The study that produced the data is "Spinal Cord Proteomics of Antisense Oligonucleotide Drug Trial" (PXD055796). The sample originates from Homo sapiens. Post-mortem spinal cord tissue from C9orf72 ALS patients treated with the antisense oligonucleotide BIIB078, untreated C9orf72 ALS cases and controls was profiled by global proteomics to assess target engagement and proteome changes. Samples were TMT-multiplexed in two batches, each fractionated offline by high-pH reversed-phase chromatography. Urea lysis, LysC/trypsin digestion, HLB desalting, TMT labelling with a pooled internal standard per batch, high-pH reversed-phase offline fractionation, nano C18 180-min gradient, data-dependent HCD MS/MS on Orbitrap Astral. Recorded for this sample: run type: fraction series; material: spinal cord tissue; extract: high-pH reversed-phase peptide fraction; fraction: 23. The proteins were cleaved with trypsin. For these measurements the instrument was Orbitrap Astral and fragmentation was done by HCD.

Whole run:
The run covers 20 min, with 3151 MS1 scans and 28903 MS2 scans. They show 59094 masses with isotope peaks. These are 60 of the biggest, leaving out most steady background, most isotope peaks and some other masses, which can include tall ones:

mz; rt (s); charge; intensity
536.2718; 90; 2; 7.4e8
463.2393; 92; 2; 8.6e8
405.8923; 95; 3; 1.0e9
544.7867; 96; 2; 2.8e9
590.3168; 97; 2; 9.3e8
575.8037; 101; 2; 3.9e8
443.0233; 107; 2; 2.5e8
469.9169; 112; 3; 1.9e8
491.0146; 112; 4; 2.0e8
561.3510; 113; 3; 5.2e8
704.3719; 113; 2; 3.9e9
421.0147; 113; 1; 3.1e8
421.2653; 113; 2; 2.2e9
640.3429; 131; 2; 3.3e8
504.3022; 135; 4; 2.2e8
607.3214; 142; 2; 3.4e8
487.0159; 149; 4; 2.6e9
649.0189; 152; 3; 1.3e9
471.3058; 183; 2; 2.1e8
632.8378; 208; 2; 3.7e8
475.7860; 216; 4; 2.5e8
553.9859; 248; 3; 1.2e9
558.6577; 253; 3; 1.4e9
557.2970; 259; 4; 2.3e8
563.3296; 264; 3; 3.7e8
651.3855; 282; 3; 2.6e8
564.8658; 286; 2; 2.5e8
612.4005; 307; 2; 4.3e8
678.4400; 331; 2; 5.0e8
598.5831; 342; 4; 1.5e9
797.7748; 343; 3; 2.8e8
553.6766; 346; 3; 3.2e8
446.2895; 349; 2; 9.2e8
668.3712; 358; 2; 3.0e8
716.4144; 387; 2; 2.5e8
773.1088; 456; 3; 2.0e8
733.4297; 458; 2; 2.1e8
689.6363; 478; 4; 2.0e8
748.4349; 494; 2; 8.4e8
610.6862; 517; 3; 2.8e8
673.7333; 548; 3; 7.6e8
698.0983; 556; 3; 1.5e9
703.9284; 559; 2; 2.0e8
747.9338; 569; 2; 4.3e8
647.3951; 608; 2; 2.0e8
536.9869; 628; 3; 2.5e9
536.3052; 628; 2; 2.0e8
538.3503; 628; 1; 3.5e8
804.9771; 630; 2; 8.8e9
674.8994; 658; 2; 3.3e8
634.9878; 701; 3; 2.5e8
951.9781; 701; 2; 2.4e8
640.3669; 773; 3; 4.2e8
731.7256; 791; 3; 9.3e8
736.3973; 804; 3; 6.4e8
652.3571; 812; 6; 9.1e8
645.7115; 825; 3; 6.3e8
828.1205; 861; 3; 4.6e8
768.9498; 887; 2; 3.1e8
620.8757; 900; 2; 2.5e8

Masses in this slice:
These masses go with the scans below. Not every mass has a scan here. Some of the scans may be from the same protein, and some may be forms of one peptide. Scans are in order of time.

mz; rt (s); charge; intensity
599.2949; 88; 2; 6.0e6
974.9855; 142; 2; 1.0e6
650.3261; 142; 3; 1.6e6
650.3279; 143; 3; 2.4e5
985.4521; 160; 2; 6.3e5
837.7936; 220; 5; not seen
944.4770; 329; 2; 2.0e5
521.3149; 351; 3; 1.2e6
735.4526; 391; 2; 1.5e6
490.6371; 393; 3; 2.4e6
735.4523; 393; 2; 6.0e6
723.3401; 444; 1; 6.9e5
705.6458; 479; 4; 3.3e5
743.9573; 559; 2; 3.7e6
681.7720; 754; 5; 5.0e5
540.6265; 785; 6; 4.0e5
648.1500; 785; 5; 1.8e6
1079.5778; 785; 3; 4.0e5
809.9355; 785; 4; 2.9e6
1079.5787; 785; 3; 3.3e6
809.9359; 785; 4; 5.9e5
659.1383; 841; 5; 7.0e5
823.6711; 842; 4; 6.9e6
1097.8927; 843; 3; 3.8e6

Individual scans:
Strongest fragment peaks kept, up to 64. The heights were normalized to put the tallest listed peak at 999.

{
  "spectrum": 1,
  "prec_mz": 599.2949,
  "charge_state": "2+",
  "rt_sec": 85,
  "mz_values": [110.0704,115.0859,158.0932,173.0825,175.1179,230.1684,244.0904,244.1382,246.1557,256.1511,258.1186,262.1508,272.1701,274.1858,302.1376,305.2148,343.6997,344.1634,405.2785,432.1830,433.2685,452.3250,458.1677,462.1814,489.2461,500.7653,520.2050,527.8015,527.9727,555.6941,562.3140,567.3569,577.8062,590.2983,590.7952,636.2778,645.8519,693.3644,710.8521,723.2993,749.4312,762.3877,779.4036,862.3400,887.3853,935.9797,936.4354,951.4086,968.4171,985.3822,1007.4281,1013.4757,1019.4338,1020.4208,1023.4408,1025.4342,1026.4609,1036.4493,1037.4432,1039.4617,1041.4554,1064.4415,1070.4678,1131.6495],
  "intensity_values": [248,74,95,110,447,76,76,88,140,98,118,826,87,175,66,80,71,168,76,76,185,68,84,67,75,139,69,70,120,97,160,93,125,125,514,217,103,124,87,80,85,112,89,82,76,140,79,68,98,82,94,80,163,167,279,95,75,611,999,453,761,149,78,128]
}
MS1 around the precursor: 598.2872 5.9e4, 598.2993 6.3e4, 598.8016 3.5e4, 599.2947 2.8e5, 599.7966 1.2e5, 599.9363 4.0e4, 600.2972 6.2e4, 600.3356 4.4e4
Sequence: (+304.21)-QEMNESR (prob. 0.95)
From: Peripherin (PRPH, P41219)
Assigned peaks: y(1) (175.1179), y(2) (262.1508), y(5) (636.2778), b(1) (433.2685), b(2) (562.3140), b(3) (693.3644), b(5) (936.4354), y(1)-NH3 (158.0932), y(2)-H2O (244.1382), a(1) (405.2785), precursor-H2O++ (590.2983), tag ion (305.2148)

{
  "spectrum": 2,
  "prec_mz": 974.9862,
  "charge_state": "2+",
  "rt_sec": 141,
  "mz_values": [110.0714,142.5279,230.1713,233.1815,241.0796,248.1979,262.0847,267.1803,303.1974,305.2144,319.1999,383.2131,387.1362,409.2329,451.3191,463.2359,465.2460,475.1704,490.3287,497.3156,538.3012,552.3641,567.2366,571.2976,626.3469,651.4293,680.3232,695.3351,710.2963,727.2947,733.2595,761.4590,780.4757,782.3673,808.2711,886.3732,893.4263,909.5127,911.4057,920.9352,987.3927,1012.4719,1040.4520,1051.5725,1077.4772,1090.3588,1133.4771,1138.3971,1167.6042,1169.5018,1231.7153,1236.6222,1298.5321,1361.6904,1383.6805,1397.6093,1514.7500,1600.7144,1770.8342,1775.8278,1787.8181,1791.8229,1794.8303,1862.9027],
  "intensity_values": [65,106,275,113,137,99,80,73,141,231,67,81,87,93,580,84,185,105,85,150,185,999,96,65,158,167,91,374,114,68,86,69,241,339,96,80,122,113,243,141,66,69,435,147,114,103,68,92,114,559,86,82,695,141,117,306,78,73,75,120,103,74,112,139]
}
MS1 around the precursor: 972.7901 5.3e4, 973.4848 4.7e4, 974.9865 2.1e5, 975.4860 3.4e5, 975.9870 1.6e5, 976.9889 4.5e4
Sequence: (+304.21)-C(+57.02)TESEEEEVTK(+304.21) (prob. 0.99)
From: Ubiquitin carboxyl-terminal hydrolase 14 (USP14, P54578)
Assigned peaks: y(1) (451.3191), y(2) (552.3641), y(3) (651.4293), y(4) (780.4757), y(5) (909.5127), y(7) (1167.6042), y(9) (1383.6805), b(1) (465.2460), b(3) (695.3351), b(4) (782.3673), b(5) (911.4057), b(6) (1040.4520), b(7) (1169.5018), b(8) (1298.5321), b(9) (1397.6093), y(8)-H2O (1236.6222), a(2) (538.3012), tag ion (305.2144)

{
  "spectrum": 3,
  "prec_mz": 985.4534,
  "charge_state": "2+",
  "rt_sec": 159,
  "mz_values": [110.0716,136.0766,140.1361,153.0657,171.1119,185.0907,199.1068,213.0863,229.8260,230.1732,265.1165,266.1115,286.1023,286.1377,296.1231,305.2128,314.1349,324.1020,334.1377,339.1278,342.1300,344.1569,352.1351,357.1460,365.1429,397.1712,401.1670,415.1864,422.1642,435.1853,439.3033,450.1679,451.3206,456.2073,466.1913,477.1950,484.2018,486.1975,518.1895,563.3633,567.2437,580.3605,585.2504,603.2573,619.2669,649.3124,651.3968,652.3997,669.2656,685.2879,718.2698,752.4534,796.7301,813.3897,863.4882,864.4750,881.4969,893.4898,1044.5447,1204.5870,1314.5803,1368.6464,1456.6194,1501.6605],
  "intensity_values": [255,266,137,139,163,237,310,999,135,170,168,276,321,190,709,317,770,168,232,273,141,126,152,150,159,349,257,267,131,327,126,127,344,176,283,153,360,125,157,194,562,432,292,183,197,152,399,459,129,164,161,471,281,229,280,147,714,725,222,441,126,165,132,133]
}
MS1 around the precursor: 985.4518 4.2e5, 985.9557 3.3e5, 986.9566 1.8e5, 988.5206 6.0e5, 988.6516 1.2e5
Sequence: TPDTSTYC(+57.02)YETAEK(+304.21) (prob. 0.99)
From: Microtubule-associated protein 1B (MAP1B, P46821)
Assigned peaks: y(1) (451.3206), y(2) (580.3605), y(3) (651.3968), y(4) (752.4534), y(5) (881.4969), y(6) (1044.5447), y(7) (1204.5870), b(2) (199.1068), b(3) (314.1349), b(4) (415.1864), b(6) (603.2573), y(5)-H2O (863.4882), y(5)-NH3 (864.4750), b(3)-H2O (296.1231), b(4)-H2O (397.1712), b(5)-H2O (484.2018), b(6)-H2O (585.2504), a(2) (171.1119), a(3) (286.1377), int. PD-CO (185.0907), int. PD (213.0863), int. TY (265.1165), int. YC(+57.02) (324.1020), int. PDTS (401.1670), immonium Y (136.0766), tag ion (305.2128)

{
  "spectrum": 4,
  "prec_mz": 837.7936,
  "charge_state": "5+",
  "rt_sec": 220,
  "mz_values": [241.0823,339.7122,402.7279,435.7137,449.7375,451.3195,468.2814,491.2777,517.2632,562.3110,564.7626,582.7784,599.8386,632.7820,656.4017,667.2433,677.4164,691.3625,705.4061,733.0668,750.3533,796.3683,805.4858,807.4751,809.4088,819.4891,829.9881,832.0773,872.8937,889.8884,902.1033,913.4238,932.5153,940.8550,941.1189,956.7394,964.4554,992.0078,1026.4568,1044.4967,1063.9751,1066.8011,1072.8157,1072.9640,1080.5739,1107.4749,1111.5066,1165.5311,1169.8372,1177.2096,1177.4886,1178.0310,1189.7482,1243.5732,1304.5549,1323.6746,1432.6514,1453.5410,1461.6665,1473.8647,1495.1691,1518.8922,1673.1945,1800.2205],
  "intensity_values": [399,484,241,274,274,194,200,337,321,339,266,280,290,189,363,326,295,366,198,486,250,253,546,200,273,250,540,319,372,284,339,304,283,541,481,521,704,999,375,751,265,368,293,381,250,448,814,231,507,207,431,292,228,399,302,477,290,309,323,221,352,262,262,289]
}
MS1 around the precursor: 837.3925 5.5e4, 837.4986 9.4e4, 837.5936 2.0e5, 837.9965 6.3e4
Sequence: (+304.21)-GEAEQSEEEADEEDK(+304.21)AEDAREEEYEPEK(+304.21) via the M+2 peak (prob. 0.60)
From: Microtubule-associated protein 1B (MAP1B, P46821), if the peptide is right
Assigned peaks: y(1) (451.3195), y(3) (677.4164), y(17)+++ (902.1033), b(2) (491.2777), b(3) (562.3110), b(4) (691.3625)

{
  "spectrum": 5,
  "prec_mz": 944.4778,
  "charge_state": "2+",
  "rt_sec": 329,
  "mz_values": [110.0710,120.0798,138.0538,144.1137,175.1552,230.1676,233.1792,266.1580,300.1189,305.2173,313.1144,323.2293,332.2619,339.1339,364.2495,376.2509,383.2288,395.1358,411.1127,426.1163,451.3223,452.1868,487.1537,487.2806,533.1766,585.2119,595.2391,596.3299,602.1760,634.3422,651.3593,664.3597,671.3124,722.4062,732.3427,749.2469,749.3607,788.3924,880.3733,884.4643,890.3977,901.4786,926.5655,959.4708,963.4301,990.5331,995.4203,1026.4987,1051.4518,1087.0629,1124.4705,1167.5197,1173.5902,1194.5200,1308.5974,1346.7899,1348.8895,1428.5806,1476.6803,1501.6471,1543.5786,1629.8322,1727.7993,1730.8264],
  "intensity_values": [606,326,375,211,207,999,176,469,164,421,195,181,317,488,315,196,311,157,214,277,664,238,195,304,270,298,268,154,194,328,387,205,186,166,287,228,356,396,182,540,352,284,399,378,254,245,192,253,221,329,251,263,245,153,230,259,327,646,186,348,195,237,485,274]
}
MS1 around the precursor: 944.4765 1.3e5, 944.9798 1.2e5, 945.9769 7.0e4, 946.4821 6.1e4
Sequence: (+304.21)-AEEDMDEAIEK(+304.21) (prob. 0.90)
From: Microtubule-associated protein 1B (MAP1B, P46821)
Assigned peaks: y(1) (451.3223), b(1) (376.2509), b(3) (634.3422), b(4) (749.3607), b(6) (995.4203), b(7) (1124.4705), b(9) (1308.5974), y(6)-H2O (990.5331), b(2)-H2O (487.2806)

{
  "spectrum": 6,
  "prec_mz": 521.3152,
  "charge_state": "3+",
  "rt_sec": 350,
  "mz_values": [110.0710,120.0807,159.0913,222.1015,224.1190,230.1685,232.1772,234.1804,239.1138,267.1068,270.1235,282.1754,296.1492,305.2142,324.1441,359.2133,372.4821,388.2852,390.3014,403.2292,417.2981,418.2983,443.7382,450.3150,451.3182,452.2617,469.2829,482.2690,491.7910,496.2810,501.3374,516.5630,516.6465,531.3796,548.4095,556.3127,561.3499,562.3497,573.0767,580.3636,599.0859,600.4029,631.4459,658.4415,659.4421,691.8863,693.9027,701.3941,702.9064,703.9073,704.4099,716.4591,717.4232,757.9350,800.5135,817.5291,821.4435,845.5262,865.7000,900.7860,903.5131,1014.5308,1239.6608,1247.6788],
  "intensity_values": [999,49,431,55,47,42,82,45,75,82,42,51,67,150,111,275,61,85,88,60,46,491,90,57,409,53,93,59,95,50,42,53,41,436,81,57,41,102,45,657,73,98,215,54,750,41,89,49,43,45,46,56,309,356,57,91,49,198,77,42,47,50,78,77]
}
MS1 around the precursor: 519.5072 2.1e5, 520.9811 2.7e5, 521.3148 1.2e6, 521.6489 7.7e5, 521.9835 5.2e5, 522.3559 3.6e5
Sequence: (+304.21)-LLQWHEK(+304.21) (prob. 0.99)
From: Actin-related protein 2/3 complex subunit 5-like protein (ARPC5L, Q9BPX5) (or a close relative)
Assigned peaks: y(1) (451.3182), y(2) (580.3636), y(3) (717.4232), y(3)++ (359.2133), y(4) (903.5131), y(4)++ (452.2617), b(1) (418.2983), b(2) (531.3796), b(3) (659.4421), b(4) (845.5262), b(5)++ (491.7910), b(6)++ (556.3127), y(2)-H2O (562.3497), y(2)-NH3++ (282.1754), y(4)-NH3++ (443.7382), y(5)-NH3 (1014.5308), a(1) (390.3014), a(3) (631.4459), a(4) (817.5291), int. HE-CO (239.1138), int. HE (267.1068), int. WH-CO (296.1492), int. WH (324.1441), immonium H (110.0710), immonium W (159.0913), tag ion (305.2142)

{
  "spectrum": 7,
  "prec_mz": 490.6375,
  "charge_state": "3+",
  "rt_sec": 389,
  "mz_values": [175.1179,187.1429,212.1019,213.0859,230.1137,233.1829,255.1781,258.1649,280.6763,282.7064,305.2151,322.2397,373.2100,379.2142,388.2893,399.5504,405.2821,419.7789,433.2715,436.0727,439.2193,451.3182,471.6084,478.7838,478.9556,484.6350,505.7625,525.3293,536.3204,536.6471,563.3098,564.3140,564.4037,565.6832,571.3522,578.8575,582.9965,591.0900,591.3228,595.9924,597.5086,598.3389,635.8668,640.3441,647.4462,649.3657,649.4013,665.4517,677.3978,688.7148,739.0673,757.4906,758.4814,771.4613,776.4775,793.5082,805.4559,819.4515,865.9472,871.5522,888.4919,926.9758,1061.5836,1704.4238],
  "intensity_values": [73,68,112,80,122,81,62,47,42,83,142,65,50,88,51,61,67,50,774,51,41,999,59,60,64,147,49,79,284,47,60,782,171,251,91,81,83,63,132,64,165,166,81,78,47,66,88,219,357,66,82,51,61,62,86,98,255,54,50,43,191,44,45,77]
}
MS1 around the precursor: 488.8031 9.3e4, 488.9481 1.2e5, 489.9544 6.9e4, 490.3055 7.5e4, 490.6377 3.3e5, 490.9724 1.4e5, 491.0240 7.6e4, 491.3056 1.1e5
Sequence: (+304.21)-QMLQTLK(+304.21) (prob. 0.99)
From: FSD1-like protein (FSD1L, Q9BXM9)
Assigned peaks: y(1) (451.3182), y(2) (564.4037), y(2)++ (282.7064), y(3) (665.4517), y(4) (793.5082), b(1) (433.2715), b(2) (564.3140), b(3) (677.3978), b(4) (805.4559), y(3)-H2O (647.4462), y(4)-NH3 (776.4775), b(5)-H2O (888.4919), a(1) (405.2821), a(2) (536.3204), a(3) (649.4013), precursor-H2O+++ (484.6350), int. QT-H2O (212.1019), int. QT (230.1137), tag ion (305.2151)

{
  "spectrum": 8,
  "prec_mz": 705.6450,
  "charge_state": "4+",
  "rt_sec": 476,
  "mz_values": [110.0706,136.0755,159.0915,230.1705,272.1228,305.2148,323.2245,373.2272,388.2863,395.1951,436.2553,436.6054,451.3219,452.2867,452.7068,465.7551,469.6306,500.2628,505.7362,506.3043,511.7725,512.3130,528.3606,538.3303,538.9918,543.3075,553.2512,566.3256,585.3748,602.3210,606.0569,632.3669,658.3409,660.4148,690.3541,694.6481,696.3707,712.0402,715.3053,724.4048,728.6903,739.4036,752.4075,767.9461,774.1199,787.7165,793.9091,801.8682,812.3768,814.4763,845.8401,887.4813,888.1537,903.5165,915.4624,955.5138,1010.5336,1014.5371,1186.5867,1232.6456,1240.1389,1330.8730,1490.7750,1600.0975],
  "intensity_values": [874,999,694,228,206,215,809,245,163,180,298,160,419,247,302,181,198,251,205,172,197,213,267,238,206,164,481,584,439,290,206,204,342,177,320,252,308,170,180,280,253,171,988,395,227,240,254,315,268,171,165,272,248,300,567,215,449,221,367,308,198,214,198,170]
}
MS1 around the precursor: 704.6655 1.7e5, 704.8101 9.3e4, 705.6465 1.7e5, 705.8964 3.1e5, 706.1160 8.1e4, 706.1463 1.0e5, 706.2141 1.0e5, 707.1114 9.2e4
Sequence: (+304.21)-FNWYVDGVEVHNAK(+304.21)TK(+304.21) (prob. 0.99)
From: Immunoglobulin heavy constant gamma 2 (IGHG2, P01859) (or a close relative)
Assigned peaks: y(1) (451.3219), y(4)++ (528.3606), y(5)++ (585.3748), y(8)+++ (512.3130), y(11)++ (903.5165), b(1) (452.2867), b(2) (566.3256), b(3) (752.4075), b(4) (915.4624), b(5) (1014.5371), b(7) (1186.5867), a(2) (538.3303), a(3) (724.4048), int. VDG (272.1228), immonium H (110.0706), immonium Y (136.0755), immonium W (159.0915), tag ion (305.2148)

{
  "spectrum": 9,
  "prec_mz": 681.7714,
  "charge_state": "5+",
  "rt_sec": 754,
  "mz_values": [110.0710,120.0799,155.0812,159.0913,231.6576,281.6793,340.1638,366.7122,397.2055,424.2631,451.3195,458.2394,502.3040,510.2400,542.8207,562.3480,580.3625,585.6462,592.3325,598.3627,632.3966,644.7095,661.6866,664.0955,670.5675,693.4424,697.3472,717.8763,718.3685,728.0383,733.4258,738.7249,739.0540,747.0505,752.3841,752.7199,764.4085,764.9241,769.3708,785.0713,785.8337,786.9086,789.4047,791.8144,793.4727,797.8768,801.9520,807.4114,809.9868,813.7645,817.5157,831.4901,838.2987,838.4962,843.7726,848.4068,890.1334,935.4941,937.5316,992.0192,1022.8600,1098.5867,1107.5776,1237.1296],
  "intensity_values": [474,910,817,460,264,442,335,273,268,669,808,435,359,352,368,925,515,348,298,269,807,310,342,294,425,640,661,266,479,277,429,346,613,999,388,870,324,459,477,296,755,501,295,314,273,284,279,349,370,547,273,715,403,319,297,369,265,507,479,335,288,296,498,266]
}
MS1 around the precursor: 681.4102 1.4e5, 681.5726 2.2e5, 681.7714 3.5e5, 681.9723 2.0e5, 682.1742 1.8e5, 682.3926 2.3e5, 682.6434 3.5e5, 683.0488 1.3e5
Sequence: (+304.21)-ASVLFDTMQHHLALN(+0.98)RDLSTPGLEK(+304.21) via the M+2 peak (prob. 0.40); (+304.21)-ASVLFDTMQ(+0.98)HHLALNRDLSTPGLEK(+304.21) via the M+2 peak (prob. 0.20)
From: Microtubule-associated protein 1B (MAP1B, P46821), if the peptide is right
Assigned peaks for the first candidate: y(1) (451.3195), y(2) (580.3625), y(3) (693.4424), y(5)++ (424.2631), b(3) (562.3480), b(6) (937.5316), b(10)++ (717.8763), b(17)+++ (752.3841), y(2)-H2O++ (281.6793), int. PGLE (397.2055), immonium H (110.0710), immonium F (120.0799), b(17)+++ 13C (752.7199)

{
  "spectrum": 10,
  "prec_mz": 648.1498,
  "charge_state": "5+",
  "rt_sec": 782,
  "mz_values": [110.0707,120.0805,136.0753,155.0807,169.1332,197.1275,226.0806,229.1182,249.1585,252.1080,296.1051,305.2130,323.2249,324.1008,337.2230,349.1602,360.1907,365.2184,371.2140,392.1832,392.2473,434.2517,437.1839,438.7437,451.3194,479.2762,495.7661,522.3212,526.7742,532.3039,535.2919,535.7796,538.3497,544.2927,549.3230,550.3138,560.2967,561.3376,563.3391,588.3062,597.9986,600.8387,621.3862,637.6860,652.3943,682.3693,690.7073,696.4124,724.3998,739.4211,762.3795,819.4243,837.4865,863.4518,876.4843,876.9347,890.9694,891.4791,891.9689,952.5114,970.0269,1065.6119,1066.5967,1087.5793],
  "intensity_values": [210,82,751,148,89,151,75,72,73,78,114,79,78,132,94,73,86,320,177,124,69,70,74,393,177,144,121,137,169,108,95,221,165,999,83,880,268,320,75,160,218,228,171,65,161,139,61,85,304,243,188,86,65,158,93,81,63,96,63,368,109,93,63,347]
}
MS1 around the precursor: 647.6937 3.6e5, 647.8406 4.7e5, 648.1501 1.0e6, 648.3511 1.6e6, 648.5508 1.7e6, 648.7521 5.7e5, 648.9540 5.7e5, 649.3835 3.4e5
Sequence: (+304.21)-SSAVPPGLPVYLDLC(+57.02)YIPNHSNSK(+304.21) (prob. 0.99)
From: Microtubule-associated protein 1B (MAP1B, P46821)
Assigned peaks: y(1) (451.3194), y(2) (538.3497), y(3) (652.3943), y(4) (739.4211), y(5) (876.4843), y(5)++ (438.7437), y(6)++ (495.7661), y(7) (1087.5793), y(7)++ (544.2927), y(8)++ (600.8387), y(9)++ (682.3693), y(10)++ (762.3795), y(20)+++ (863.4518), b(1) (392.2473), b(2) (479.2762), b(3) (550.3138), y(7)-H2O++ (535.2919), y(7)-NH3++ (535.7796), b(3)-H2O (532.3039), a(3) (522.3212), int. PG (155.0807), int. VP-CO (169.1332), int. VP (197.1275), int. LD (229.1182), int. NH (252.1080), int. C(+57.02)Y-CO (296.1051), int. C(+57.02)Y (324.1008), int. PNH (349.1602), int. PVY (360.1907), int. AVPP (365.2184), int. YLD (392.1832), int. LC(+57.02)Y (437.1839), int. PPGLPV (561.3376), immonium H (110.0707), immonium Y (136.0753), tag ion (305.2130)

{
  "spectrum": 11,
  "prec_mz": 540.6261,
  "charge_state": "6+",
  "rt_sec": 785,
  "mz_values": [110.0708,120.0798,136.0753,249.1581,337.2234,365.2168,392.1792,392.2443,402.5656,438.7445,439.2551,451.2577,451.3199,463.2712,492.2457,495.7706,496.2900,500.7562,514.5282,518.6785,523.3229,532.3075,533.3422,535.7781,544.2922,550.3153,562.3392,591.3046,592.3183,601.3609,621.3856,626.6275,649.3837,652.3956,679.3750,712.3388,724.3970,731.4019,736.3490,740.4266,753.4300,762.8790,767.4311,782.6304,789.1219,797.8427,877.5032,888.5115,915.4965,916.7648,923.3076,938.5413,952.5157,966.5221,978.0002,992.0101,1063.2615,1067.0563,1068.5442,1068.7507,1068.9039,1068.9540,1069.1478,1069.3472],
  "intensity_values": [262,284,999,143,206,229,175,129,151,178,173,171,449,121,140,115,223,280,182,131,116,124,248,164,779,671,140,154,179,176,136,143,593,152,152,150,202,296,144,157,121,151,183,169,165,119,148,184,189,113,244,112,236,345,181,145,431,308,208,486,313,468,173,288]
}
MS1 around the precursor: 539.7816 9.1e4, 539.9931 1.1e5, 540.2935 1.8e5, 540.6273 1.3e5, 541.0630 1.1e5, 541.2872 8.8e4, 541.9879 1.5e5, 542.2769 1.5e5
Sequence: (+304.21)-SSAVPPGLPVYLDLC(+57.02)YIPNHSNSK(+304.21) via the M+2 peak (prob. 0.90)
From: Microtubule-associated protein 1B (MAP1B, P46821)
Assigned peaks: y(1) (451.3199), y(3) (652.3956), y(5)++ (438.7445), y(6)++ (495.7706), y(7)++ (544.2922), b(1) (392.2443), b(3) (550.3153), b(4) (649.3837), y(7)-NH3++ (535.7781), y(8)-NH3++ (592.3183), b(3)-H2O (532.3075), a(4) (621.3856), int. AVPP (365.2168), int. YLD (392.1792), immonium H (110.0708), immonium Y (136.0753)

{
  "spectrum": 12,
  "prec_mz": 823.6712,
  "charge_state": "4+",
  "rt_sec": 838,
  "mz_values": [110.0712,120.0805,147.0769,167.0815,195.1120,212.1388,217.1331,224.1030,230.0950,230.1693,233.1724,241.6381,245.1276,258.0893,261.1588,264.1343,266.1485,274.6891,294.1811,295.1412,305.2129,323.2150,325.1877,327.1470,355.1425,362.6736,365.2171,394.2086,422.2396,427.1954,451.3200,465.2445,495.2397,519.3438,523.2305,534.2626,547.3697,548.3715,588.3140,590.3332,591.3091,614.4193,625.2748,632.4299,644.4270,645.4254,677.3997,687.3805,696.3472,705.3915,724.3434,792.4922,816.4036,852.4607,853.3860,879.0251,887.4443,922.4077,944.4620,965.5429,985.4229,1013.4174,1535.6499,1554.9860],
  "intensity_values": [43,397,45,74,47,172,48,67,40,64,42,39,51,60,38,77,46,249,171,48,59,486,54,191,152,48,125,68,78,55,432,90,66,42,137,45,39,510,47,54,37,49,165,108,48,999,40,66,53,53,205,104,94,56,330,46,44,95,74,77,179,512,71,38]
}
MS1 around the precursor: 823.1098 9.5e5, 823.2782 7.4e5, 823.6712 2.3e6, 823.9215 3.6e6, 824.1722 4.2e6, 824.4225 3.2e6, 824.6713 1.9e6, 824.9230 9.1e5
Sequence: (+304.21)-C(+57.02)C(+57.02)VEC(+57.02)PPC(+57.02)PAPPVAGPSVFLFPPK(+304.21) (prob. 0.90)
From: Immunoglobulin heavy constant gamma 2 (IGHG2, P01859)
Assigned peaks: y(1) (451.3200), y(2) (548.3715), y(2)++ (274.6891), y(3) (645.4254), y(3)++ (323.2150), y(4) (792.4922), y(14)++ (879.0251), b(1) (465.2445), b(2) (625.2748), b(3) (724.3434), b(4) (853.3860), b(5) (1013.4174), b(10) (1535.6499), a(3) (696.3472), a(5) (985.4229), int. PP (195.1120), int. FP-CO (217.1331), int. C(+57.02)P-CO (230.0950), int. FP (245.1276), int. C(+57.02)P (258.0893), int. FL (261.1588), int. PAP (266.1485), int. PPV (294.1811), int. PVAG (325.1877), int. C(+57.02)PP (355.1425), int. APPV (365.2171), int. PPVAG (422.2396), int. PPC(+57.02)PA (523.2305), immonium F (120.0805), tag ion (305.2129)

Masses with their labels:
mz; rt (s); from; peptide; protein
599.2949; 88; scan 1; (+304.21)-QEMNESR; PRPH
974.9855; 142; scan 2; (+304.21)-C(+57.02)TESEEEEVTK(+304.21); USP14
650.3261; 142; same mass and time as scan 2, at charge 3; (+304.21)-C(+57.02)TESEEEEVTK(+304.21); USP14
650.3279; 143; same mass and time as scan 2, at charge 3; (+304.21)-C(+57.02)TESEEEEVTK(+304.21); USP14
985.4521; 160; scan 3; TPDTSTYC(+57.02)YETAEK(+304.21); MAP1B
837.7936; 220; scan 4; (+304.21)-GEAEQSEEEADEEDK(+304.21)AEDAREEEYEPEK(+304.21) via the M+2 peak (uncertain); MAP1B, if the peptide is right
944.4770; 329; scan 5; (+304.21)-AEEDMDEAIEK(+304.21); MAP1B
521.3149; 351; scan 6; (+304.21)-LLQWHEK(+304.21); ARPC5L (or a close relative)
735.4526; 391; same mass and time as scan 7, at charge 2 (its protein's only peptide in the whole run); (+304.21)-QMLQTLK(+304.21); FSD1L (rests on one peptide)
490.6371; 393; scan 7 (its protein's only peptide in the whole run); (+304.21)-QMLQTLK(+304.21); FSD1L (rests on one peptide)
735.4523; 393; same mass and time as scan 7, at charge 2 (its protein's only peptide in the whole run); (+304.21)-QMLQTLK(+304.21); FSD1L (rests on one peptide)
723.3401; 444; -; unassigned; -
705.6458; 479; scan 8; (+304.21)-FNWYVDGVEVHNAK(+304.21)TK(+304.21); IGHG2 (or a close relative)
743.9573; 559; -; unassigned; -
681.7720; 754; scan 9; (+304.21)-ASVLFDTMQHHLALN(+0.98)RDLSTPGLEK(+304.21) via the M+2 peak (only a guess); MAP1B, if the peptide is right
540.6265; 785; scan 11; (+304.21)-SSAVPPGLPVYLDLC(+57.02)YIPNHSNSK(+304.21) via the M+2 peak; MAP1B
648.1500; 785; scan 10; (+304.21)-SSAVPPGLPVYLDLC(+57.02)YIPNHSNSK(+304.21); MAP1B
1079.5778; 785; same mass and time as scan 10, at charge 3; (+304.21)-SSAVPPGLPVYLDLC(+57.02)YIPNHSNSK(+304.21); MAP1B
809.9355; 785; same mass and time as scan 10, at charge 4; (+304.21)-SSAVPPGLPVYLDLC(+57.02)YIPNHSNSK(+304.21); MAP1B
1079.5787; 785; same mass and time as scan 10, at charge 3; (+304.21)-SSAVPPGLPVYLDLC(+57.02)YIPNHSNSK(+304.21); MAP1B
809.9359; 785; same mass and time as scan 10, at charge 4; (+304.21)-SSAVPPGLPVYLDLC(+57.02)YIPNHSNSK(+304.21); MAP1B
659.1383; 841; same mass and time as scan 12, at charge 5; (+304.21)-C(+57.02)C(+57.02)VEC(+57.02)PPC(+57.02)PAPPVAGPSVFLFPPK(+304.21); IGHG2
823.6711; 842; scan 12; (+304.21)-C(+57.02)C(+57.02)VEC(+57.02)PPC(+57.02)PAPPVAGPSVFLFPPK(+304.21); IGHG2
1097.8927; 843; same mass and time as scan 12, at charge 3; (+304.21)-C(+57.02)C(+57.02)VEC(+57.02)PPC(+57.02)PAPPVAGPSVFLFPPK(+304.21); IGHG2

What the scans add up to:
- Scans 3, 5, 10 and 11: 3 peptides of Microtubule-associated protein 1B (MAP1B, P46821). These scans cover residues 1000-1010, 2034-2047 and 2347-2370 of its 2468 residues. Scans 4 and 9 may belong here too.
- Scans 8 and 12: 2 peptides of Immunoglobulin heavy constant gamma 2 (IGHG2, P01859). These scans cover residues 102-125 and 154-169 of its 395 residues. 1 of the peptides could also come from a close relative.